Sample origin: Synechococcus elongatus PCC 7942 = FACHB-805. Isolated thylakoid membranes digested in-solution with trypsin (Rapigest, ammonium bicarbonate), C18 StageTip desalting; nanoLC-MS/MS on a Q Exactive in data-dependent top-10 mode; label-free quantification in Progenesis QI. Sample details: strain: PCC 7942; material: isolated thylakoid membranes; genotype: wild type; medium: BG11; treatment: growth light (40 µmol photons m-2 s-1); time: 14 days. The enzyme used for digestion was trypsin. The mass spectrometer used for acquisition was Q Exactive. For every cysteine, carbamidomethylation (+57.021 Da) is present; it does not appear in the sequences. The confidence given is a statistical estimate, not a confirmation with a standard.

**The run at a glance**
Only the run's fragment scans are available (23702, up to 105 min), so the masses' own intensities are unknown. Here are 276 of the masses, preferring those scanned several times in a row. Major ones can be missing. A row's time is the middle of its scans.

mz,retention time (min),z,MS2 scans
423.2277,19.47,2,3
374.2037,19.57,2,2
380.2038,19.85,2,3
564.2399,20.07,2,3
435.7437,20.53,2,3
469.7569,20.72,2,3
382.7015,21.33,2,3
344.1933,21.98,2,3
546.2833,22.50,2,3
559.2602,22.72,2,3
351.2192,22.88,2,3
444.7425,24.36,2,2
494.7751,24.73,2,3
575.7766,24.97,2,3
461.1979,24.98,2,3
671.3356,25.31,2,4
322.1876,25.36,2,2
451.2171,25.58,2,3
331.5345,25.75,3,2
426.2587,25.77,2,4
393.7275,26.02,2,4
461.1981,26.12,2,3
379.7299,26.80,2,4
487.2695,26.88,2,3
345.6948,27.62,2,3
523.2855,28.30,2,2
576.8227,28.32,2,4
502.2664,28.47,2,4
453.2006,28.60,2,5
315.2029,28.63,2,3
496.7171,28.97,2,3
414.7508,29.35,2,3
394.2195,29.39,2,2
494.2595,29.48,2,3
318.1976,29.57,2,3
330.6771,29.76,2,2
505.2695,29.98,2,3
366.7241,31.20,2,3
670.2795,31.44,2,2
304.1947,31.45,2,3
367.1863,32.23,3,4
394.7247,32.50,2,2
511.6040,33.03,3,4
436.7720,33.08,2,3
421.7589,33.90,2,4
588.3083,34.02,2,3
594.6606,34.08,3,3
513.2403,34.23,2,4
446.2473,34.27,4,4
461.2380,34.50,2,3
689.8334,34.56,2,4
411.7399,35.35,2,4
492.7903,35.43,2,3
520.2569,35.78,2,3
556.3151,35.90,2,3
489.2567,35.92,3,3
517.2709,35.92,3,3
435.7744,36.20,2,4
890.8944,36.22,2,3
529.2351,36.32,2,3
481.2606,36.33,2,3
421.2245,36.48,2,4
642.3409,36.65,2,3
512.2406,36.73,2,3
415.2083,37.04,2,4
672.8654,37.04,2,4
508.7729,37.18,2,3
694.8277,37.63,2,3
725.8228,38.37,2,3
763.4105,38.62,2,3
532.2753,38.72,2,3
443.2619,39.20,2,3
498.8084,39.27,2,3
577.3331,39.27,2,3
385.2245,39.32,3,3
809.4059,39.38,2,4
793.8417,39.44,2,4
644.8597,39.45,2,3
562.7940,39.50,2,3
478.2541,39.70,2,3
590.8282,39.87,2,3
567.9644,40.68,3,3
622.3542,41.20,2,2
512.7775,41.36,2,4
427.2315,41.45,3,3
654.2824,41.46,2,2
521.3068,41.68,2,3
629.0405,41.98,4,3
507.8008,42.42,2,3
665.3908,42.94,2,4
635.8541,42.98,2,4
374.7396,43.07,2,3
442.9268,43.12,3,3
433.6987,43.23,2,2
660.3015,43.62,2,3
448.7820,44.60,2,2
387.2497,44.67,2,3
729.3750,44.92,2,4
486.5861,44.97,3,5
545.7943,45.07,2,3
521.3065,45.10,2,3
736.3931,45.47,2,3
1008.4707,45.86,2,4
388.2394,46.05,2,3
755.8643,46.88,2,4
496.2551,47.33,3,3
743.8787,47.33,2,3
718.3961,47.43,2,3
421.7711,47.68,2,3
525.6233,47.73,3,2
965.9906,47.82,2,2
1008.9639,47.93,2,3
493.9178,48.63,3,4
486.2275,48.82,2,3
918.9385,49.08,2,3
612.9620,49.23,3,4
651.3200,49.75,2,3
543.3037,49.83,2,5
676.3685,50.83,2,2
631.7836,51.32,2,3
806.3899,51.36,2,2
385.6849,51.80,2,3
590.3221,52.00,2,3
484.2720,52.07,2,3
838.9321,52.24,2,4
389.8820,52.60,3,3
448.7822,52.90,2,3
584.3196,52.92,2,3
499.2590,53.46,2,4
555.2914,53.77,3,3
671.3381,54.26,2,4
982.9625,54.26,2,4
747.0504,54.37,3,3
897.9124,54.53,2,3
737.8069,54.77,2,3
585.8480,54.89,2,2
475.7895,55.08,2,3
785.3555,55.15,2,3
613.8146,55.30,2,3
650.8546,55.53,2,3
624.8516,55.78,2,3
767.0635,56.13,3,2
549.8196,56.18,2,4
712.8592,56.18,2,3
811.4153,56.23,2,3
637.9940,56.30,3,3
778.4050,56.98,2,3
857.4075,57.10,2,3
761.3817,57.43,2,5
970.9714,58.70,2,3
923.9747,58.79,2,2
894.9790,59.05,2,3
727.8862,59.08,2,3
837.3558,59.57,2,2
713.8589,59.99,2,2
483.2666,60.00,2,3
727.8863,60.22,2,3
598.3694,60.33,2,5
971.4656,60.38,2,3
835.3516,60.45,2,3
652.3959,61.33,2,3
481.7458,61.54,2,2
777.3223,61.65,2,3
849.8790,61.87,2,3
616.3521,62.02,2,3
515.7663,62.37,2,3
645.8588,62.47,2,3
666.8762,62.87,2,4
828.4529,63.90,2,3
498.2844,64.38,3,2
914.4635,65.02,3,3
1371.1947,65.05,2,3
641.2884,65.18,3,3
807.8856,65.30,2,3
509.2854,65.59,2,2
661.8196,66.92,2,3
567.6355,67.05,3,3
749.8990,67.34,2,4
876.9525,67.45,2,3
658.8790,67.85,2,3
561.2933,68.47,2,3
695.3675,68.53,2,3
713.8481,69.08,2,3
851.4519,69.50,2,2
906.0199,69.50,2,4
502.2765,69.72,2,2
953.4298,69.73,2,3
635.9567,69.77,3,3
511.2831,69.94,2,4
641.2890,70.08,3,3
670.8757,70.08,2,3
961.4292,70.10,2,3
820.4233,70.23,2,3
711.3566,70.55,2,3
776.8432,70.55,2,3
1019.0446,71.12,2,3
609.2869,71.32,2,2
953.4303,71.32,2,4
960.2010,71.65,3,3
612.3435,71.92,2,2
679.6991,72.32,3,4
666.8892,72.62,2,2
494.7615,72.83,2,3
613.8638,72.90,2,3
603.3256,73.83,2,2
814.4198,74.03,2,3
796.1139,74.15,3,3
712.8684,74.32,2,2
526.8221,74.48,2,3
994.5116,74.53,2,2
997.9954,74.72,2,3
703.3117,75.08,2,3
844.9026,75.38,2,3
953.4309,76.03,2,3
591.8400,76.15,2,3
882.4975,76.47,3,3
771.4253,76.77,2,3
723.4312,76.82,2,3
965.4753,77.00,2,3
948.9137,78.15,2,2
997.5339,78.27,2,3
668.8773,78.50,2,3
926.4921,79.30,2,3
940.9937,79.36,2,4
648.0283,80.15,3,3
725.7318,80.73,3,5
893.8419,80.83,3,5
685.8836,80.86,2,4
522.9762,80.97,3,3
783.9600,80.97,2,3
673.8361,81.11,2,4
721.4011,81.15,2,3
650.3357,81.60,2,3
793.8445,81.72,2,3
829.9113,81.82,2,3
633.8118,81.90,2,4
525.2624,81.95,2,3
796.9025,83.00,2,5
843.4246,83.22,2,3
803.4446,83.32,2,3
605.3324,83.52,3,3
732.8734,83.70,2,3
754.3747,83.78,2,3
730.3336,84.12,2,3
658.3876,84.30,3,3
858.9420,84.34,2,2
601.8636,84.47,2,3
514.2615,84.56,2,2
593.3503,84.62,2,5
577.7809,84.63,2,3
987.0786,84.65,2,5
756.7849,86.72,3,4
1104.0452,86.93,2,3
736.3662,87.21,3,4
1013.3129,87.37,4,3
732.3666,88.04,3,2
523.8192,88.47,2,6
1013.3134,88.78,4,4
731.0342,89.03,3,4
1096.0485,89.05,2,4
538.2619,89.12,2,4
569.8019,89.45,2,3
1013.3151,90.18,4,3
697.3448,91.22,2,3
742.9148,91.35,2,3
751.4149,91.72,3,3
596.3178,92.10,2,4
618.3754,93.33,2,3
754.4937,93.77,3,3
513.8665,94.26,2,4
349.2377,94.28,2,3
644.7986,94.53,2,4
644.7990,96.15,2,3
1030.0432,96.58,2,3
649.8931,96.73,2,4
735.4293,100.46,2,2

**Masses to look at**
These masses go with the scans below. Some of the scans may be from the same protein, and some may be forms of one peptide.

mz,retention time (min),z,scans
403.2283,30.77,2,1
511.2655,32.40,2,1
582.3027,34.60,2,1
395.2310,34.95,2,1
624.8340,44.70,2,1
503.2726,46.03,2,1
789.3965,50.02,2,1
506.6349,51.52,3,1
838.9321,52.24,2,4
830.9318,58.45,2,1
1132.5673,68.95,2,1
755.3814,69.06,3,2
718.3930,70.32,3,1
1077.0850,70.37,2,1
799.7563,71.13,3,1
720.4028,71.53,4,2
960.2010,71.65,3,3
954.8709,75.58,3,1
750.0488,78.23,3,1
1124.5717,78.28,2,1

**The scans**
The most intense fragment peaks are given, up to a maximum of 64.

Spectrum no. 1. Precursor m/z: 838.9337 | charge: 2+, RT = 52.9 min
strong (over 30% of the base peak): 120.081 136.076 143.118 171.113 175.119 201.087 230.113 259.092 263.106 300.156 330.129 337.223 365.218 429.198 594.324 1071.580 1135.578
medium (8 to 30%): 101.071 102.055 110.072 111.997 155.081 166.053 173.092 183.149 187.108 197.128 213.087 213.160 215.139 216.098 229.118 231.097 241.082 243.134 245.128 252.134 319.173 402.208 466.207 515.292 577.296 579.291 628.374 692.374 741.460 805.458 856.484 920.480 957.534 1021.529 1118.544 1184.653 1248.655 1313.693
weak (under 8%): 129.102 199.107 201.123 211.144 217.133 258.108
Putative peptide: VAEEINTDLIIM[Oxidation]GSR
Confidence in the match: confident, 99%
Could also be: none close
Ion assignments: 175.119 [y1] | 319.173 [y3] | 466.207 [y4] | 579.291 [y5] | 692.374 [y6] | 805.458 [y7] | 920.480 [y8] | 1021.529 [y9] | 1135.578 [y10] | 1248.655 [y11] | 171.113 [b2] | 300.156 [b3] | 429.198 [b4] | 402.208 [y4-CH4SO] | 515.292 [y5-CH4SO] | 628.374 [y6-CH4SO] | 741.460 [y7-CH4SO] | 856.484 [y8-CH4SO] | 957.534 [y9-CH4SO] | 1071.580 [y10-CH4SO] | 1118.544 [y10-NH3] | 143.118 [a2] | 330.129 [internal AEE] | 102.055 [immonium E]

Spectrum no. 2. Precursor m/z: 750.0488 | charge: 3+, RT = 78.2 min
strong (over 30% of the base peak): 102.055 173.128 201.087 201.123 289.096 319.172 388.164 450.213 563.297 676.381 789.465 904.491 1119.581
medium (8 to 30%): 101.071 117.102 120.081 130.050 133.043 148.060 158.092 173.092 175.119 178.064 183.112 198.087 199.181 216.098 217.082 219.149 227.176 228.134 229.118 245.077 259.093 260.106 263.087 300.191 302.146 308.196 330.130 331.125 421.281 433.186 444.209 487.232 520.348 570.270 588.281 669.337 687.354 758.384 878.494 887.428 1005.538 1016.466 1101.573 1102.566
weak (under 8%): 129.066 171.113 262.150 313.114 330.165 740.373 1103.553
Putative peptide: TVVCQVAEEINTDLIIMGSR
Confidence in the match: confident, 99%
Could also be: none close
Ion assignments: 175.119 [y1] | 262.150 [y2] | 319.172 [y3] | 450.213 [y4] | 563.297 [y5] | 676.381 [y6] | 789.465 [y7] | 904.491 [y8] | 1005.538 [y9] | 1119.581 [y10] | 201.123 [b2] | 300.191 [b3] | 588.281 [b5] | 687.354 [b6] | 758.384 [b7] | 887.428 [b8] | 1016.466 [b9] | 158.092 [y1-NH3] | 302.146 [y3-NH3] | 433.186 [y4-NH3] | 1101.573 [y10-H2O] | 1102.566 [y10-NH3] | 183.112 [b2-H2O] | 570.270 [b5-H2O] | 669.337 [b6-H2O] | 740.373 [b7-H2O] | 173.128 [a2] | 171.113 [internal VA] | 173.092 [internal AE-CO] | 198.087 [internal NT-H2O] | 199.181 [internal LI-CO] | 201.087 [internal AE] | 216.098 [internal NT] | 217.082 [internal TD] | 227.176 [internal LI] | 228.134 [internal QV] | 229.118 [internal DL] | 259.093 [internal EE] | 260.106 [internal VC] | 289.096 [internal CQ] | 313.114 [internal NTD-H2O] | 330.130 [internal AEE] | 330.165 [internal TDL] | 331.125 [internal NTD] | 388.164 [internal VCQ] | 444.209 [internal INTD] | 487.232 [internal VVCQ] | 101.071 [immonium Q] | 102.055 [immonium E] | 133.043 [immonium C(cam)]

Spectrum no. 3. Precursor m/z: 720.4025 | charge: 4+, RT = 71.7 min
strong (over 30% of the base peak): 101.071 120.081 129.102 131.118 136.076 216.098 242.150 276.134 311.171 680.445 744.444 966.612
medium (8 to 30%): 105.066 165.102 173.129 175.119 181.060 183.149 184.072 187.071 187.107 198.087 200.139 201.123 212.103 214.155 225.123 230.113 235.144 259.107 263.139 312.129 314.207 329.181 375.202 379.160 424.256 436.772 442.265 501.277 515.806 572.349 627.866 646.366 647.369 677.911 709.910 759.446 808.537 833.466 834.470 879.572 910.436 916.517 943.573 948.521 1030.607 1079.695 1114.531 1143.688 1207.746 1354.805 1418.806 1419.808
Putative peptide: LQSILQNSVSQYVFQLSAKPM[Oxidation]LLVR
Confidence in the match: confident, 99%
Could also be: none close
Ion assignments: 175.119 [y1] | 744.444 [y6] | 436.772 [y7(2+)] | 943.573 [y8] | 1030.607 [y9] | 515.806 [y9(2+)] | 1143.688 [y10] | 572.349 [y10(2+)] | 1418.806 [y12] | 709.910 [y12(2+)] | 759.446 [y13(2+)] | 948.521 [y16(2+)] | 242.150 [b2] | 329.181 [b3] | 442.265 [b4] | 680.445 [y6-CH4SO] | 808.537 [y7-CH4SO] | 879.572 [y8-CH4SO] | 966.612 [y9-CH4SO] | 1079.695 [y10-CH4SO] | 1207.746 [y11-CH4SO] | 627.866 [y11-NH3(2+)] | 677.911 [y12-CH4SO(2+)] | 916.517 [y16-CH4SO(2+)] | 225.123 [b2-NH3] | 311.171 [b3-H2O] | 424.256 [b4-H2O] | 214.155 [a2] | 173.129 [internal SI-CO] | 187.107 [internal SV] | 198.087 [internal QS-H2O] | 200.139 [internal AK] | 201.123 [internal SI] | 216.098 [internal QS] | 235.144 [internal YV-CO] | 263.139 [internal YV] | 276.134 [internal FQ] | 314.207 [internal SIL] | 375.202 [internal VFQ] | 379.160 [internal SQY] | 101.071 [immonium Q] | 120.081 [immonium F] | 136.076 [immonium Y] | 1419.808 [y12+i]

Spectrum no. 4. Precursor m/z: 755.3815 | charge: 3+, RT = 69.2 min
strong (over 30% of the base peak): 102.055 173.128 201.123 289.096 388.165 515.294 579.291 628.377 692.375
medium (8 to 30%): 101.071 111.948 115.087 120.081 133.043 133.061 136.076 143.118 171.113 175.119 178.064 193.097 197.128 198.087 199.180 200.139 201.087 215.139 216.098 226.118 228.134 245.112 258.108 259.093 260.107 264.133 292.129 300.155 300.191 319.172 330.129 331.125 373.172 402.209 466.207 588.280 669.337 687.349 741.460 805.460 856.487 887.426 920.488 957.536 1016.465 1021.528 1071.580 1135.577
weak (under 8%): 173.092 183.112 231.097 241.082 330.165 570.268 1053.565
Compared with scan 2, this peptide measures about 16.00 Da heavier. The peaks in common include that scan's b2, b3, b5, b6, b8, b9, y1 and y3. Shifted by that mass: scan 2's y4 to 466.207, y5 to 579.291, y6 to 692.375, y7 to 805.460, y8 to 920.488.
Putative peptide: TVVCQVAEEINTDLIIM[Oxidation]GSR
Confidence in the match: confident, 99%
Could also be: none close
Ion assignments: 175.119 [y1] | 319.172 [y3] | 466.207 [y4] | 579.291 [y5] | 692.375 [y6] | 805.460 [y7] | 920.488 [y8] | 1021.528 [y9] | 1135.577 [y10] | 201.123 [b2] | 300.191 [b3] | 588.280 [b5] | 687.349 [b6] | 887.426 [b8] | 1016.465 [b9] | 402.209 [y4-CH4SO] | 515.294 [y5-CH4SO] | 628.377 [y6-CH4SO] | 741.460 [y7-CH4SO] | 856.487 [y8-CH4SO] | 957.536 [y9-CH4SO] | 1071.580 [y10-CH4SO] | 183.112 [b2-H2O] | 570.268 [b5-H2O] | 669.337 [b6-H2O] | 173.128 [a2] | 300.155 [internal VAE] | 330.129 [internal AEE] | 330.165 [internal TDL] | 331.125 [internal NTD] | 388.165 [internal VCQ] | 101.071 [immonium Q] | 102.055 [immonium E] | 133.043 [immonium C(cam)]

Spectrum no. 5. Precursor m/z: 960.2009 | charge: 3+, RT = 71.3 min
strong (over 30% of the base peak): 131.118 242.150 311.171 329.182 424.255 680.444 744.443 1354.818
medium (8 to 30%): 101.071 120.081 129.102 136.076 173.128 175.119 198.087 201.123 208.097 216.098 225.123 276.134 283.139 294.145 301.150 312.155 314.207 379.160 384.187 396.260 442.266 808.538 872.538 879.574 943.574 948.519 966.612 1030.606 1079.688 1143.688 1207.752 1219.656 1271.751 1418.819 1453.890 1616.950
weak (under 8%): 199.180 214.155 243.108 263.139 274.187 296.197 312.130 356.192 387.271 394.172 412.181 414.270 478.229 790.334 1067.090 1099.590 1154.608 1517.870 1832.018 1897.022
Same neutral mass as scan 3, in a different charge state and at about the same time. Shared peaks include that scan's b4, y1, y6, y8, y9, y10, y12 and y16(2+).
Putative peptide: LQSILQNSVSQYVFQLSAKPM[Oxidation]LLVR
Confidence in the match: confident, 99%
Could also be: none close
Ion assignments: 175.119 [y1] | 274.187 [y2] | 387.271 [y3] | 744.443 [y6] | 872.538 [y7] | 943.574 [y8] | 1030.606 [y9] | 1143.688 [y10] | 1271.751 [y11] | 1418.819 [y12] | 948.519 [y16(2+)] | 242.150 [b2] | 329.182 [b3] | 442.266 [b4] | 680.444 [y6-CH4SO] | 808.538 [y7-CH4SO] | 879.574 [y8-CH4SO] | 966.612 [y9-CH4SO] | 1079.688 [y10-CH4SO] | 1207.752 [y11-CH4SO] | 1354.818 [y12-CH4SO] | 1453.890 [y13-CH4SO] | 1616.950 [y14-CH4SO] | 225.123 [b2-NH3] | 311.171 [b3-H2O] | 312.155 [b3-NH3] | 424.255 [b4-H2O] | 214.155 [a2] | 414.270 [a4] | 173.128 [internal SI-CO] | 198.087 [internal QS-H2O] | 201.123 [internal SI] | 216.098 [internal QS] | 243.108 [internal QN] | 263.139 [internal YV] | 276.134 [internal FQ] | 283.139 [internal NSV-H2O] | 296.197 [internal SIL-H2O] | 301.150 [internal NSV] | 314.207 [internal SIL] | 356.192 [internal LQN] | 379.160 [internal SQY] | 478.229 [internal VSQY] | 101.071 [immonium Q] | 120.081 [immonium F] | 136.076 [immonium Y]

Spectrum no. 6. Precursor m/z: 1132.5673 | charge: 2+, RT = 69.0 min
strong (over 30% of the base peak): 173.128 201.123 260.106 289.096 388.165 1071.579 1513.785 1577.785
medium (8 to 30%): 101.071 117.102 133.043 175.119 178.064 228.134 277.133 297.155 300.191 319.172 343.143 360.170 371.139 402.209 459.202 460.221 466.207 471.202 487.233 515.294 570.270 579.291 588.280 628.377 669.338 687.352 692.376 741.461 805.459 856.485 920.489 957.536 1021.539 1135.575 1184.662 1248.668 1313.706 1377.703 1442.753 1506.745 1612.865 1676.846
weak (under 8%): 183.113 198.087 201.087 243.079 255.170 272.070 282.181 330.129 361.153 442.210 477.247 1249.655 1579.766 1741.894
The same neutral mass as scan 4, in a different charge state and at about the same time. Shared peaks include scan 4's y3, y4, y5, y6, y7, y8, y9 and y10.
Putative peptide: TVVCQVAEEINTDLIIM[Oxidation]GSR
Confidence in the match: confident, 99%
Could also be: none close
Ion assignments: 175.119 [y1] | 319.172 [y3] | 466.207 [y4] | 579.291 [y5] | 692.376 [y6] | 805.459 [y7] | 920.489 [y8] | 1021.539 [y9] | 1135.575 [y10] | 1248.668 [y11] | 1377.703 [y12] | 1506.745 [y13] | 1577.785 [y14] | 1676.846 [y15] | 201.123 [b2] | 300.191 [b3] | 460.221 [b4] | 588.280 [b5] | 687.352 [b6] | 402.209 [y4-CH4SO] | 515.294 [y5-CH4SO] | 628.377 [y6-CH4SO] | 741.461 [y7-CH4SO] | 856.485 [y8-CH4SO] | 957.536 [y9-CH4SO] | 1071.579 [y10-CH4SO] | 1184.662 [y11-CH4SO] | 1313.706 [y12-CH4SO] | 1442.753 [y13-CH4SO] | 1513.785 [y14-CH4SO] | 183.113 [b2-H2O] | 282.181 [b3-H2O] | 442.210 [b4-H2O] | 570.270 [b5-H2O] | 669.338 [b6-H2O] | 173.128 [a2] | 201.087 [internal AE] | 228.134 [internal QV] | 260.106 [internal VC] | 289.096 [internal CQ] | 330.129 [internal AEE] | 388.165 [internal VCQ] | 459.202 [internal CQVA] | 487.233 [internal VVCQ] | 101.071 [immonium Q] | 133.043 [immonium C(cam)]

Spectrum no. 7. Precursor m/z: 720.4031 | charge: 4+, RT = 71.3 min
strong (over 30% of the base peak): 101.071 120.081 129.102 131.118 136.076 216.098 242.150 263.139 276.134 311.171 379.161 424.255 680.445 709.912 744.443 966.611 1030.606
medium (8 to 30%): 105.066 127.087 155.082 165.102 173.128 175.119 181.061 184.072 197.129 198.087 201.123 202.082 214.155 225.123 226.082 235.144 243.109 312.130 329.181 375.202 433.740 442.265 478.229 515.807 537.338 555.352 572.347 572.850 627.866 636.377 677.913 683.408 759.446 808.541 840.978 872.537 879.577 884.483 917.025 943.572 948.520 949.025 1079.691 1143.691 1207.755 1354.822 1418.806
Same precursor as scan 3 and at about the same time. The peaks in common include scan 3's y9, y9(2+), y10, y10(2+), y12, y12(2+), y13(2+) and y16(2+).
Putative peptide: LQSILQNSVSQYVFQLSAKPM[Oxidation]LLVR
Confidence in the match: confident, 99%
Could also be: none close
Ion assignments: 175.119 [y1] | 744.443 [y6] | 872.537 [y7] | 943.572 [y8] | 1030.606 [y9] | 515.807 [y9(2+)] | 1143.691 [y10] | 572.347 [y10(2+)] | 636.377 [y11(2+)] | 1418.806 [y12] | 709.912 [y12(2+)] | 759.446 [y13(2+)] | 840.978 [y14(2+)] | 948.520 [y16(2+)] | 242.150 [b2] | 329.181 [b3] | 442.265 [b4] | 555.352 [b5] | 683.408 [b6] | 884.483 [b8] | 680.445 [y6-CH4SO] | 808.541 [y7-CH4SO] | 879.577 [y8-CH4SO] | 966.611 [y9-CH4SO] | 1079.691 [y10-CH4SO] | 1207.755 [y11-CH4SO] | 627.866 [y11-NH3(2+)] | 1354.822 [y12-CH4SO] | 677.913 [y12-CH4SO(2+)] | 225.123 [b2-NH3] | 311.171 [b3-H2O] | 424.255 [b4-H2O] | 537.338 [b5-H2O] | 214.155 [a2] | 173.128 [internal SI-CO] | 184.072 [internal NS-H2O] | 198.087 [internal QS-H2O] | 201.123 [internal SI] | 202.082 [internal NS] | 216.098 [internal QS] | 235.144 [internal YV-CO] | 243.109 [internal QN] | 263.139 [internal YV] | 276.134 [internal FQ] | 375.202 [internal VFQ] | 379.161 [internal SQY] | 478.229 [internal VSQY] | 101.071 [immonium Q] | 120.081 [immonium F] | 136.076 [immonium Y] | 572.850 [y10(2+)+i] | 949.025 [y16(2+)+i]

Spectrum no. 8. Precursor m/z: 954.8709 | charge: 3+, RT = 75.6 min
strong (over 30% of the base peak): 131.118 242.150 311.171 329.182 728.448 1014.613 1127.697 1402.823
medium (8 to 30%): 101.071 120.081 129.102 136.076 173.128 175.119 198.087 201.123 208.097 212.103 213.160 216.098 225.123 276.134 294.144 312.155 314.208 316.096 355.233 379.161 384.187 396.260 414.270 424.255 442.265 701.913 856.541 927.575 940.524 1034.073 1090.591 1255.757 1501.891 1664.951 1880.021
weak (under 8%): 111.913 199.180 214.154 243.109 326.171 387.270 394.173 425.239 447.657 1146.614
Against scan 5, this peptide measures about 15.99 Da lighter. Recurring here: that scan's b2, b3, b4, y1 and y3. Shifted by that mass: that scan's y6 to 728.448, y7 to 856.541, y8 to 927.575, y9 to 1014.613, y10 to 1127.697.
Putative peptide: LQSILQNSVSQYVFQLSAKPMLLVR
Confidence in the match: confident, 99%
Could also be: none close
Ion assignments: 175.119 [y1] | 387.270 [y3] | 728.448 [y6] | 856.541 [y7] | 927.575 [y8] | 1014.613 [y9] | 1127.697 [y10] | 1255.757 [y11] | 1402.823 [y12] | 701.913 [y12(2+)] | 1501.891 [y13] | 1664.951 [y14] | 940.524 [y16(2+)] | 1090.591 [y19(2+)] | 242.150 [b2] | 329.182 [b3] | 442.265 [b4] | 225.123 [b2-NH3] | 311.171 [b3-H2O] | 312.155 [b3-NH3] | 424.255 [b4-H2O] | 425.239 [b4-NH3] | 214.154 [a2] | 414.270 [a4] | 173.128 [internal SI-CO] | 198.087 [internal QS-H2O] | 201.123 [internal SI] | 213.160 [internal LV] | 216.098 [internal QS] | 243.109 [internal QN] | 276.134 [internal FQ] | 314.208 [internal SIL] | 355.233 [internal ILQ] | 379.161 [internal SQY] | 101.071 [immonium Q] | 120.081 [immonium F] | 136.076 [immonium Y]

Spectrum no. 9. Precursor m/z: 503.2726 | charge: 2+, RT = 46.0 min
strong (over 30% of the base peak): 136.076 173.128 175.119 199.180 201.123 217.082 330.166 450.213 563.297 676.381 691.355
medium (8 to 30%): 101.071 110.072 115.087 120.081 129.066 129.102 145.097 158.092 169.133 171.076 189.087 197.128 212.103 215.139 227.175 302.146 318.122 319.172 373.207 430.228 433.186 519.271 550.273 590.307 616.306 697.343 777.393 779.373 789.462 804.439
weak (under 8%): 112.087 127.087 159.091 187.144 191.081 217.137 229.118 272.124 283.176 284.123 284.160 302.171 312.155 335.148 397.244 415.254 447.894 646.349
Compared with scan 2, the neutral mass is about 1242.59 Da lighter. Recurring here: scan 2's y1, y3, y4, y5, y6 and y7.
Putative peptide: TDLIIMGSR
Confidence in the match: confident, 99%
Could also be: none close
Ion assignments: 175.119 [y1] | 319.172 [y3] | 450.213 [y4] | 563.297 [y5] | 676.381 [y6] | 789.462 [y7] | 217.082 [b2] | 330.166 [b3] | 158.092 [y1-NH3] | 302.146 [y3-NH3] | 433.186 [y4-NH3] | 312.155 [b3-H2O] | 189.087 [a2] | 302.171 [a3] | 112.087 [immonium R-NH3]

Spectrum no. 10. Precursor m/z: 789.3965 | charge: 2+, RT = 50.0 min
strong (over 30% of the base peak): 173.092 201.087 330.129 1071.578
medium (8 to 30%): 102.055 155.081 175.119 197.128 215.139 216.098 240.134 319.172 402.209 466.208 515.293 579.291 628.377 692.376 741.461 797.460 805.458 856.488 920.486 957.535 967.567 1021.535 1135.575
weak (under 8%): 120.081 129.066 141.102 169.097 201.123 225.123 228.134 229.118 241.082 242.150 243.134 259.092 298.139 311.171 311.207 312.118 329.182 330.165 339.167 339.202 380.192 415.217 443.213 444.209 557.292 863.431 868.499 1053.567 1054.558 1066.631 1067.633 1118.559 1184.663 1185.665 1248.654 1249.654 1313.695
Against scan 1, the neutral mass is about 99.07 Da lighter. Recurring here: that scan's y4, y5, y6, y7, y8, y9, y10 and y11. Moved by the same mass: scan 1's b3 to 201.087 (b2 here), b4 to 330.129 (b3 here).
Putative peptide: AEEINTDLIIM[Oxidation]GSR
Confidence in the match: confident, 99%
Could also be: none close
Ion assignments: 175.119 [y1] | 319.172 [y3] | 466.208 [y4] | 579.291 [y5] | 692.376 [y6] | 805.458 [y7] | 920.486 [y8] | 1021.535 [y9] | 1135.575 [y10] | 1248.654 [y11] | 201.087 [b2] | 330.129 [b3] | 443.213 [b4] | 402.209 [y4-CH4SO] | 515.293 [y5-CH4SO] | 628.377 [y6-CH4SO] | 741.461 [y7-CH4SO] | 856.488 [y8-CH4SO] | 957.535 [y9-CH4SO] | 1071.578 [y10-CH4SO] | 1118.559 [y10-NH3] | 1184.663 [y11-CH4SO] | 312.118 [b3-H2O] | 173.092 [a2] | 415.217 [a4] | 201.123 [internal DL-CO] | 215.139 [internal EI-CO] | 216.098 [internal NT] | 225.123 [internal EI-H2O] | 228.134 [internal IN] | 229.118 [internal DL] | 241.082 [internal EE-H2O] | 243.134 [internal EI] | 259.092 [internal EE] | 311.171 [internal INT-H2O] | 329.182 [internal INT] | 330.165 [internal TDL] | 444.209 [internal INTD] | 102.055 [immonium E] | 1185.665 [y11-CH4SO+i] | 1249.654 [y11+i]

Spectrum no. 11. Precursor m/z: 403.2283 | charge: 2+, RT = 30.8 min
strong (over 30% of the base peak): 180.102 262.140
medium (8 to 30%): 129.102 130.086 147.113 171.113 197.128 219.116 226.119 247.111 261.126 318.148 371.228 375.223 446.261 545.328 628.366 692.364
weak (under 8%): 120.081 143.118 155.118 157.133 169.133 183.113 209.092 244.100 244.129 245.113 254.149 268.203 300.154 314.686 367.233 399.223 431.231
Putative peptide: IM[Oxidation]VAIDK
Confidence in the match: confident, 99%
Could also be: none close
Ion assignments: 147.113 [y1] | 262.140 [y2] | 375.223 [y3] | 446.261 [y4] | 545.328 [y5] | 692.364 [y6] | 261.126 [b2] | 431.231 [b4] | 129.102 [y1-H2O] | 130.086 [y1-NH3] | 244.129 [y2-H2O] | 245.113 [y2-NH3] | 628.366 [y6-CH4SO] | 197.128 [b2-CH4SO] | 367.233 [b4-CH4SO] | 371.228 [precursor-CH4SO(2+)] | 300.154 [internal AID] | 318.148 [internal M[Oxidation]VA] | 399.223 [internal VAID]

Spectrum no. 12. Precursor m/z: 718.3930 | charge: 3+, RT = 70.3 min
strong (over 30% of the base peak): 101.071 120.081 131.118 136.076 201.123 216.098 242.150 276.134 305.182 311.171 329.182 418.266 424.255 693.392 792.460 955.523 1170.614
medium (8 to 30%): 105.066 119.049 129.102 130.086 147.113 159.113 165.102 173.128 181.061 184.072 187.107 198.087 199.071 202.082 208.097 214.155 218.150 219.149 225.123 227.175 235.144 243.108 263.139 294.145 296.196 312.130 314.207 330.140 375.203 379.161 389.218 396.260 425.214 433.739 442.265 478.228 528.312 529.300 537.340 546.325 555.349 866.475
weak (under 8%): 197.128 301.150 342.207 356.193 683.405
Against scan 8, this peptide measures about 709.43 Da lighter. The peaks in common include that scan's b2, b3 and b4. Shifted by that mass: scan 8's y7 to 147.113 (y1 here), y9 to 305.182 (y3 here), y10 to 418.266 (y4 here), y11 to 546.325 (y5 here), y12 to 693.392 (y6 here).
Putative peptide: LQSILQNSVSQYVFQLSAK
Confidence in the match: confident, 99%
Could also be: none close
Ion assignments: 147.113 [y1] | 218.150 [y2] | 305.182 [y3] | 418.266 [y4] | 546.325 [y5] | 693.392 [y6] | 792.460 [y7] | 955.523 [y8] | 1170.614 [y10] | 242.150 [b2] | 329.182 [b3] | 442.265 [b4] | 555.349 [b5] | 683.405 [b6] | 129.102 [y1-H2O] | 130.086 [y1-NH3] | 201.123 [y2-NH3] | 528.312 [y5-H2O] | 529.300 [y5-NH3] | 225.123 [b2-NH3] | 311.171 [b3-H2O] | 424.255 [b4-H2O] | 537.340 [b5-H2O] | 866.475 [b8-H2O] | 214.155 [a2] | 159.113 [internal SV-CO] | 184.072 [internal NS-H2O] | 187.107 [internal SV] | 198.087 [internal QS-H2O] | 202.082 [internal NS] | 216.098 [internal QS] | 227.175 [internal IL] | 235.144 [internal YV-CO] | 243.108 [internal QN] | 263.139 [internal YV] | 276.134 [internal FQ] | 296.196 [internal SIL-H2O] | 301.150 [internal NSV] | 312.130 [internal QNS-H2O] | 314.207 [internal SIL] | 330.140 [internal QNS] | 356.193 [internal LQN] | 375.203 [internal VFQ] | 379.161 [internal SQY] | 389.218 [internal FQL] | 478.228 [internal VSQY] | 101.071 [immonium Q] | 120.081 [immonium F] | 136.076 [immonium Y]

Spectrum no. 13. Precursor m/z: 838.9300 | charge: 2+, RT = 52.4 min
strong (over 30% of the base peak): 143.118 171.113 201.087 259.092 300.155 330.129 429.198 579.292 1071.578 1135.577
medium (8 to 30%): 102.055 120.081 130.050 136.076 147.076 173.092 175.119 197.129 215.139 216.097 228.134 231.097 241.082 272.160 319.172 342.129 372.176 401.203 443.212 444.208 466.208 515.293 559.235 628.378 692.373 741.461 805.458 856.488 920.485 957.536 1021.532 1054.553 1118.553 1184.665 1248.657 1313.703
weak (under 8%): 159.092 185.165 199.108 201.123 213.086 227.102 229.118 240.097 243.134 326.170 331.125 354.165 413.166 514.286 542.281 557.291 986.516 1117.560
Same precursor as scan 1 and at about the same time. Recurring here: that scan's y4, y5, y6, y7, y8, y9, y10 and y11.
Putative peptide: VAEEINTDLIIM[Oxidation]GSR
Confidence in the match: confident, 99%
Could also be: none close
Ion assignments: 175.119 [y1] | 319.172 [y3] | 466.208 [y4] | 579.292 [y5] | 692.373 [y6] | 805.458 [y7] | 920.485 [y8] | 1021.532 [y9] | 1135.577 [y10] | 1248.657 [y11] | 171.113 [b2] | 300.155 [b3] | 429.198 [b4] | 542.281 [b5] | 515.293 [y5-CH4SO] | 628.378 [y6-CH4SO] | 741.461 [y7-CH4SO] | 856.488 [y8-CH4SO] | 957.536 [y9-CH4SO] | 1071.578 [y10-CH4SO] | 1117.560 [y10-H2O] | 1118.553 [y10-NH3] | 1184.665 [y11-CH4SO] | 1313.703 [y12-CH4SO] | 143.118 [a2] | 272.160 [a3] | 401.203 [a4] | 514.286 [a5] | 173.092 [internal AE-CO] | 201.087 [internal AE] | 201.123 [internal DL-CO] | 215.139 [internal EI-CO] | 216.097 [internal NT] | 228.134 [internal IN] | 229.118 [internal DL] | 231.097 [internal EE-CO] | 241.082 [internal EE-H2O] | 243.134 [internal EI] | 259.092 [internal EE] | 330.129 [internal AEE] | 331.125 [internal NTD] | 354.165 [internal EEI-H2O] | 372.176 [internal EEI] | 443.212 [internal AEEI] | 444.208 [internal INTD] | 102.055 [immonium E]

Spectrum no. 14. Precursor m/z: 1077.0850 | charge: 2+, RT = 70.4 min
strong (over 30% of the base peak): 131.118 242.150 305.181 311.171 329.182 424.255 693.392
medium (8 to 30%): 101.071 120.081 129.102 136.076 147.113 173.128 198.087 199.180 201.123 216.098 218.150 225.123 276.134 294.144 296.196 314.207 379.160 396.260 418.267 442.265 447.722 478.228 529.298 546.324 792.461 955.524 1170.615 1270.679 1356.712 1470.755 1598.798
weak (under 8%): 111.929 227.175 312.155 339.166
Same neutral mass as scan 12, at another charge and at about the same time. The peaks in common include scan 12's y2, y3, y4, y5, y6, y7, y8 and y10.
Putative peptide: LQSILQNSVSQYVFQLSAK
Confidence in the match: confident, 99%
Could also be: none close
Ion assignments: 147.113 [y1] | 218.150 [y2] | 305.181 [y3] | 418.267 [y4] | 546.324 [y5] | 693.392 [y6] | 792.461 [y7] | 955.524 [y8] | 1170.615 [y10] | 1356.712 [y12] | 1470.755 [y13] | 242.150 [b2] | 329.182 [b3] | 442.265 [b4] | 129.102 [y1-H2O] | 201.123 [y2-NH3] | 529.298 [y5-NH3] | 225.123 [b2-NH3] | 311.171 [b3-H2O] | 312.155 [b3-NH3] | 424.255 [b4-H2O] | 198.087 [internal QS-H2O] | 199.180 [internal IL-CO] | 216.098 [internal QS] | 227.175 [internal IL] | 276.134 [internal FQ] | 296.196 [internal SIL-H2O] | 314.207 [internal SIL] | 379.160 [internal SQY] | 478.228 [internal VSQY] | 101.071 [immonium Q] | 120.081 [immonium F] | 136.076 [immonium Y]

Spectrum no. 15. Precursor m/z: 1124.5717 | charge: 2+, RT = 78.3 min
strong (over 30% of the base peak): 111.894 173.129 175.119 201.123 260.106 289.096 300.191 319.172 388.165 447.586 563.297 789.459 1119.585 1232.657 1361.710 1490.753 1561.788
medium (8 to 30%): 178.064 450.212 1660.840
The same neutral mass as scan 2, at another charge and at about the same time. Recurring here: scan 2's b2, b3, y1, y3, y4, y5, y7 and y10.
Putative peptide: TVVCQVAEEINTDLIIMGSR
Confidence in the match: confident, 99%
Could also be: none close
Ion assignments: 175.119 [y1] | 319.172 [y3] | 450.212 [y4] | 563.297 [y5] | 789.459 [y7] | 1119.585 [y10] | 1232.657 [y11] | 1361.710 [y12] | 1490.753 [y13] | 1561.788 [y14] | 1660.840 [y15] | 201.123 [b2] | 300.191 [b3] | 173.129 [a2] | 260.106 [internal VC] | 289.096 [internal CQ] | 388.165 [internal VCQ]

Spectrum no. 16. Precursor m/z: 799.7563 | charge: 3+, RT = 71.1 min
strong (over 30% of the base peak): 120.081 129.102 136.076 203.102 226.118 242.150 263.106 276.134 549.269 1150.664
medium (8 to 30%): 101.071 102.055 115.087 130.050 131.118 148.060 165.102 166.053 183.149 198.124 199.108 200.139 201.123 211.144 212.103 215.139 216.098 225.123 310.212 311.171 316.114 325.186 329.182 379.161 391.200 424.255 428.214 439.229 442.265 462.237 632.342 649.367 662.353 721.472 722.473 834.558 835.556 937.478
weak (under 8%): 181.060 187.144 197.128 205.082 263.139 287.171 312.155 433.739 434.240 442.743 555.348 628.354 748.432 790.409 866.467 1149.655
Against scan 5, the neutral mass is about 481.33 Da lighter. The peaks in common include that scan's b2, b3 and b4. Shifted by that mass: scan 5's y6 to 263.106 (y2 here), y7 to 391.200 (y3 here), y8 to 462.237 (y4 here), y9 to 549.269 (y5 here), y10 to 662.353 (y6 here).
Putative peptide: LQSILQNSVSQYVFQLSAKPM[Oxidation]
Confidence in the match: confident, 99%
Could also be: none close
Ion assignments: 166.053 [y1] | 263.106 [y2] | 391.200 [y3] | 462.237 [y4] | 549.269 [y5] | 662.353 [y6] | 790.409 [y7] | 937.478 [y8] | 242.150 [b2] | 329.182 [b3] | 442.265 [b4] | 555.348 [b5] | 102.055 [y1-CH4SO] | 199.108 [y2-CH4SO] | 225.123 [b2-NH3] | 311.171 [b3-H2O] | 312.155 [b3-NH3] | 424.255 [b4-H2O] | 866.467 [b8-H2O] | 200.139 [internal AK] | 201.123 [internal SI] | 216.098 [internal QS] | 263.139 [internal YV] | 276.134 [internal FQ] | 287.171 [internal SAK] | 379.161 [internal SQY] | 101.071 [immonium Q] | 120.081 [immonium F] | 136.076 [immonium Y]

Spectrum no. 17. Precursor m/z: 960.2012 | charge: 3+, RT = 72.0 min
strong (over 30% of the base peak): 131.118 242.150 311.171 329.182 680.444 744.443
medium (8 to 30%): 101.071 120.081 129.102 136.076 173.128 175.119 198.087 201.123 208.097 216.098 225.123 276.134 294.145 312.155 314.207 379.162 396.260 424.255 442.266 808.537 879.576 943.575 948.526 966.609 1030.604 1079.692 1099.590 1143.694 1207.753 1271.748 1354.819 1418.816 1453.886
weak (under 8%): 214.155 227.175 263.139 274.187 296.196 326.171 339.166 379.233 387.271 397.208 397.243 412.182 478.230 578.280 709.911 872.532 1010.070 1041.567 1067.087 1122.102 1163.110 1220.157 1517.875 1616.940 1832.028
The same neutral mass as scan 3, in a different charge state and at about the same time. Shared peaks include scan 3's y1, y6, y8, y9, y10, y12, y12(2+) and y16(2+).
Putative peptide: LQSILQNSVSQYVFQLSAKPM[Oxidation]LLVR
Confidence in the match: confident, 99%
Could also be: none close
Ion assignments: 175.119 [y1] | 274.187 [y2] | 387.271 [y3] | 744.443 [y6] | 872.532 [y7] | 943.575 [y8] | 1030.604 [y9] | 1143.694 [y10] | 1271.748 [y11] | 1418.816 [y12] | 709.911 [y12(2+)] | 1517.875 [y13] | 948.526 [y16(2+)] | 1041.567 [y18(2+)] | 242.150 [b2] | 329.182 [b3] | 442.266 [b4] | 680.444 [y6-CH4SO] | 808.537 [y7-CH4SO] | 879.576 [y8-CH4SO] | 966.609 [y9-CH4SO] | 1079.692 [y10-CH4SO] | 1207.753 [y11-CH4SO] | 1354.819 [y12-CH4SO] | 1453.886 [y13-CH4SO] | 1616.940 [y14-CH4SO] | 225.123 [b2-NH3] | 311.171 [b3-H2O] | 312.155 [b3-NH3] | 424.255 [b4-H2O] | 214.155 [a2] | 173.128 [internal SI-CO] | 198.087 [internal QS-H2O] | 201.123 [internal SI] | 216.098 [internal QS] | 227.175 [internal IL] | 263.139 [internal YV] | 276.134 [internal FQ] | 296.196 [internal SIL-H2O] | 314.207 [internal SIL] | 379.162 [internal SQY] | 478.230 [internal VSQY] | 101.071 [immonium Q] | 120.081 [immonium F] | 136.076 [immonium Y]

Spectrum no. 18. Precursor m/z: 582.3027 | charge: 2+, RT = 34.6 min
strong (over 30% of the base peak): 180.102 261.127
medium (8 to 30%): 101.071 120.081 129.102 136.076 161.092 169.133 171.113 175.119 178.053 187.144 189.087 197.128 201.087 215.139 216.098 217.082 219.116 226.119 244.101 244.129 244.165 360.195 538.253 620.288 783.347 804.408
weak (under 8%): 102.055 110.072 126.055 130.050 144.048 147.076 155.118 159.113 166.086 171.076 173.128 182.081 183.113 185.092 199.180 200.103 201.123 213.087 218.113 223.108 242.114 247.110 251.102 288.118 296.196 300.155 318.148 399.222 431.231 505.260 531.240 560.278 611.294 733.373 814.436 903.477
Relative to scan 11, the neutral mass is about 358.15 Da heavier. Shared peaks include that scan's b2 and b4. Moved by the same mass: that scan's y1 to 505.260 (y5 here), y2 to 620.288 (y6 here), y3 to 733.373 (y7 here), y4 to 804.408 (y8 here), y5 to 903.477 (y9 here).
Putative peptide: IM[Oxidation]VAIDKSEAA
Confidence in the match: confident, 99%
Could also be: none close
Ion assignments: 161.092 [y2] | 505.260 [y5] | 620.288 [y6] | 733.373 [y7] | 804.408 [y8] | 903.477 [y9] | 261.127 [b2] | 360.195 [b3] | 431.231 [b4] | 244.129 [y5-H2O(2+)] | 197.128 [b2-CH4SO] | 296.196 [b3-CH4SO] | 102.055 [immonium E]

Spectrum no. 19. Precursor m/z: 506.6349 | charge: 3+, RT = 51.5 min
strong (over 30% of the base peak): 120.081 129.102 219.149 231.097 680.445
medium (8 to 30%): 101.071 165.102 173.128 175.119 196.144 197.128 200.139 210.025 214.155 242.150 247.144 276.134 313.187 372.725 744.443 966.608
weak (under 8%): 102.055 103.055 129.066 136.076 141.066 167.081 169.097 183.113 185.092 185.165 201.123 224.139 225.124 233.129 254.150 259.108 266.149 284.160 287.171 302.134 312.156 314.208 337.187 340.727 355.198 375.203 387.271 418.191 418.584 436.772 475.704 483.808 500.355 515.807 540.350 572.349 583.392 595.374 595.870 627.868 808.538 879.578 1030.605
Compared with scan 5, this peptide measures about 1360.70 Da lighter. Recurring here: scan 5's y1, y3, y6 and y9.
Putative peptide: VFQLSAKPM[Oxidation]LLVR
Confidence in the match: confident, 99%
Could also be: none close
Ion assignments: 175.119 [y1] | 387.271 [y3] | 500.355 [y4] | 744.443 [y6] | 372.725 [y6(2+)] | 436.772 [y7(2+)] | 1030.605 [y9] | 515.807 [y9(2+)] | 572.349 [y10(2+)] | 247.144 [b2] | 375.203 [b3] | 583.392 [y5-CH4SO] | 680.445 [y6-CH4SO] | 340.727 [y6-CH4SO(2+)] | 808.538 [y7-CH4SO] | 879.578 [y8-CH4SO] | 966.608 [y9-CH4SO] | 483.808 [y9-CH4SO(2+)] | 540.350 [y10-CH4SO(2+)] | 627.868 [y11-NH3(2+)] | 219.149 [a2] | 287.171 [internal SAK] | 101.071 [immonium Q] | 120.081 [immonium F]

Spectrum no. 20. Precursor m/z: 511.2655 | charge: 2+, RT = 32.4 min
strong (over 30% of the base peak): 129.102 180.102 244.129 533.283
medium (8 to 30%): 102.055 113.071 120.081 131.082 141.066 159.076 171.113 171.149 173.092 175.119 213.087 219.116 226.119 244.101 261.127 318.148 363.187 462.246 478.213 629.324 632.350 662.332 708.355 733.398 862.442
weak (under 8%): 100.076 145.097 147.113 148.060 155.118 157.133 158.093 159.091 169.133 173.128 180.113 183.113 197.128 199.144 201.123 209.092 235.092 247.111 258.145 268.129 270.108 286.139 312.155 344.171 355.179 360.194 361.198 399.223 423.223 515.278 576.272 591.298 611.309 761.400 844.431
Against scan 18, this peptide measures about 142.07 Da lighter. Recurring here: scan 18's b2 and b3. Shifted by that mass: that scan's y5 to 363.187 (y3 here), y6 to 478.213 (y4 here), y7 to 591.298 (y5 here), y8 to 662.332 (y6 here), y9 to 761.400 (y7 here).
Putative peptide: IM[Oxidation]VAIDKSE
Confidence in the match: probable, 90%
Could also be: none close
Ion assignments: 148.060 [y1] | 235.092 [y2] | 363.187 [y3] | 478.213 [y4] | 591.298 [y5] | 662.332 [y6] | 761.400 [y7] | 261.127 [b2] | 360.194 [b3] | 197.128 [b2-CH4SO] | 102.055 [immonium E]
Likely also present: GTETVATWR [z=2] - 159.076 [b2] | 175.119 [y1] | 361.198 [y2] | 462.246 [y3] | 533.283 [y4] | 632.350 [y5] | 733.398 [y6] | 862.442 [y7]

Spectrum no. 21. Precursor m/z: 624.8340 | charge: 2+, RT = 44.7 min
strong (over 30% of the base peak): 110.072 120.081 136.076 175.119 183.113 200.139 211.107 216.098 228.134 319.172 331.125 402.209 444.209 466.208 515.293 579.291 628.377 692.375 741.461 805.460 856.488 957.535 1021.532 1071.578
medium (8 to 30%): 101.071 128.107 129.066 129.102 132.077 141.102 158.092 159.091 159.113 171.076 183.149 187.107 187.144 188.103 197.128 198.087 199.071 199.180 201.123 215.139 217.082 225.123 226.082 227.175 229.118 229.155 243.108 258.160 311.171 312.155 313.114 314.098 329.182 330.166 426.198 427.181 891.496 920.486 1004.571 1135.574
Relative to scan 10, the neutral mass is about 329.12 Da lighter. The peaks in common include that scan's y3, y4, y5, y6, y7, y8, y9 and y10.
Putative peptide: INTDLIIM[Oxidation]GSR
Confidence in the match: confident, 99%
Could also be: none close
Ion assignments: 175.119 [y1] | 319.172 [y3] | 466.208 [y4] | 579.291 [y5] | 692.375 [y6] | 805.460 [y7] | 920.486 [y8] | 1021.532 [y9] | 1135.574 [y10] | 228.134 [b2] | 329.182 [b3] | 444.209 [b4] | 158.092 [y1-NH3] | 402.209 [y4-CH4SO] | 515.293 [y5-CH4SO] | 628.377 [y6-CH4SO] | 741.461 [y7-CH4SO] | 856.488 [y8-CH4SO] | 957.535 [y9-CH4SO] | 1071.578 [y10-CH4SO] | 211.107 [b2-NH3] | 311.171 [b3-H2O] | 312.155 [b3-NH3] | 426.198 [b4-H2O] | 427.181 [b4-NH3] | 200.139 [a2] | 313.114 [internal NTD-H2O] | 330.166 [internal TDL] | 331.125 [internal NTD]

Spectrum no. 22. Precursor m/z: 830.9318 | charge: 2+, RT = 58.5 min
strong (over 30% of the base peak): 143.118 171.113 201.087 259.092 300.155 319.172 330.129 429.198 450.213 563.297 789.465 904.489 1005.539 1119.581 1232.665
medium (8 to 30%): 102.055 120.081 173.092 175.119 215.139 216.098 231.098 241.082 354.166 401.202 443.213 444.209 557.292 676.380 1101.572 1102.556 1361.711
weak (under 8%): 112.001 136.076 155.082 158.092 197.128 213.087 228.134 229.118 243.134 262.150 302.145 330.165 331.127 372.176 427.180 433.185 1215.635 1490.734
Compared with scan 13, the neutral mass is about 16.00 Da lighter. Shared peaks include that scan's b2, b3, b4, y1 and y3. Shifted by that mass: scan 13's y4 to 450.213, y5 to 563.297, y6 to 676.380, y7 to 789.465, y8 to 904.489.
Putative peptide: VAEEINTDLIIMGSR
Confidence in the match: confident, 99%
Could also be: none close
Ion assignments: 175.119 [y1] | 262.150 [y2] | 319.172 [y3] | 450.213 [y4] | 563.297 [y5] | 676.380 [y6] | 789.465 [y7] | 904.489 [y8] | 1005.539 [y9] | 1119.581 [y10] | 1232.665 [y11] | 1361.711 [y12] | 171.113 [b2] | 300.155 [b3] | 429.198 [b4] | 158.092 [y1-NH3] | 302.145 [y3-NH3] | 433.185 [y4-NH3] | 1101.572 [y10-H2O] | 1102.556 [y10-NH3] | 1215.635 [y11-NH3] | 143.118 [a2] | 401.202 [a4] | 173.092 [internal AE-CO] | 201.087 [internal AE] | 215.139 [internal EI-CO] | 216.098 [internal NT] | 228.134 [internal IN] | 229.118 [internal DL] | 231.098 [internal EE-CO] | 241.082 [internal EE-H2O] | 243.134 [internal EI] | 259.092 [internal EE] | 330.129 [internal AEE] | 330.165 [internal TDL] | 331.127 [internal NTD] | 354.166 [internal EEI-H2O] | 372.176 [internal EEI] | 443.213 [internal AEEI] | 444.209 [internal INTD] | 102.055 [immonium E]

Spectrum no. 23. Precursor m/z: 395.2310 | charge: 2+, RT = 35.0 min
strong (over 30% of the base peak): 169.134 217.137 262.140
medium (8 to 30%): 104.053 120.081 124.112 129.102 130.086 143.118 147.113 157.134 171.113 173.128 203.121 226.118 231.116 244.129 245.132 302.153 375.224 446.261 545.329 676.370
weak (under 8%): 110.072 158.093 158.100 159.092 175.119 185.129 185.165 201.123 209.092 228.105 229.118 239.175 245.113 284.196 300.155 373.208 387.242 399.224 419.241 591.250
Relative to scan 11, this peptide measures about 15.99 Da lighter. Shared peaks include scan 11's y1, y2, y3, y4 and y5. Moved by the same mass: scan 11's b2 to 245.132, y6 to 676.370.
Putative peptide: IMVAIDK
Confidence in the match: confident, 99%
Could also be: none close
Ion assignments: 147.113 [y1] | 262.140 [y2] | 375.224 [y3] | 446.261 [y4] | 545.329 [y5] | 676.370 [y6] | 245.132 [b2] | 129.102 [y1-H2O] | 130.086 [y1-NH3] | 244.129 [y2-H2O] | 245.113 [y2-NH3] | 217.137 [a2] | 143.118 [internal VA-CO] | 157.134 [internal AI-CO] | 171.113 [internal VA] | 185.129 [internal AI] | 201.123 [internal ID-CO] | 203.121 [internal MV-CO] | 229.118 [internal ID] | 231.116 [internal MV] | 284.196 [internal VAI] | 300.155 [internal AID] | 302.153 [internal MVA] | 399.224 [internal VAID] | 104.053 [immonium M]

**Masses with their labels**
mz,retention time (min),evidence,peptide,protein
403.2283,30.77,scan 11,IM[Oxidation]VAIDK,UspA domain-containing protein (Q31QD7)
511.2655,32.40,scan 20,IM[Oxidation]VAIDKSE,UspA domain-containing protein (Q31QD7)
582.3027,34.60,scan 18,IM[Oxidation]VAIDKSEAA,UspA domain-containing protein (Q31QD7)
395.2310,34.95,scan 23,IMVAIDK,UspA domain-containing protein (Q31QD7)
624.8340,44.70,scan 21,INTDLIIM[Oxidation]GSR,UspA domain-containing protein (Q31QD7)
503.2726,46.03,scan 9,TDLIIMGSR,UspA domain-containing protein (Q31QD7)
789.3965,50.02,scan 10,AEEINTDLIIM[Oxidation]GSR,UspA domain-containing protein (Q31QD7)
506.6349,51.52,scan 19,VFQLSAKPM[Oxidation]LLVR,UspA domain-containing protein (Q31QD7)
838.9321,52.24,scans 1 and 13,VAEEINTDLIIM[Oxidation]GSR,UspA domain-containing protein (Q31QD7)
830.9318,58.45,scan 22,VAEEINTDLIIMGSR,UspA domain-containing protein (Q31QD7)
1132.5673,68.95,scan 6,TVVCQVAEEINTDLIIM[Oxidation]GSR,UspA domain-containing protein (Q31QD7)
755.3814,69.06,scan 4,TVVCQVAEEINTDLIIM[Oxidation]GSR,UspA domain-containing protein (Q31QD7)
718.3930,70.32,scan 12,LQSILQNSVSQYVFQLSAK,UspA domain-containing protein (Q31QD7)
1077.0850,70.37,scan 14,LQSILQNSVSQYVFQLSAK,UspA domain-containing protein (Q31QD7)
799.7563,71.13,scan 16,LQSILQNSVSQYVFQLSAKPM[Oxidation],UspA domain-containing protein (Q31QD7)
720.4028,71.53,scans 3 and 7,LQSILQNSVSQYVFQLSAKPM[Oxidation]LLVR,UspA domain-containing protein (Q31QD7)
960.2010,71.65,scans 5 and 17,LQSILQNSVSQYVFQLSAKPM[Oxidation]LLVR,UspA domain-containing protein (Q31QD7)
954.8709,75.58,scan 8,LQSILQNSVSQYVFQLSAKPMLLVR,UspA domain-containing protein (Q31QD7)
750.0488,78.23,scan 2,TVVCQVAEEINTDLIIMGSR,UspA domain-containing protein (Q31QD7)
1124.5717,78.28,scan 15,TVVCQVAEEINTDLIIMGSR,UspA domain-containing protein (Q31QD7)

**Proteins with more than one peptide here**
- Scans 1, 2, 3, 4, 5, 6, 7, 8, 9, 10, 11, 12, 13, 14, 15, 16, 17, 18, 19, 20, 21, 22 and 23: 12 peptides of UspA domain-containing protein (Synpcc7942_0700, Q31QD7). These scans cover residues 113-132, 137-161 and 172-182 of its 306 residues.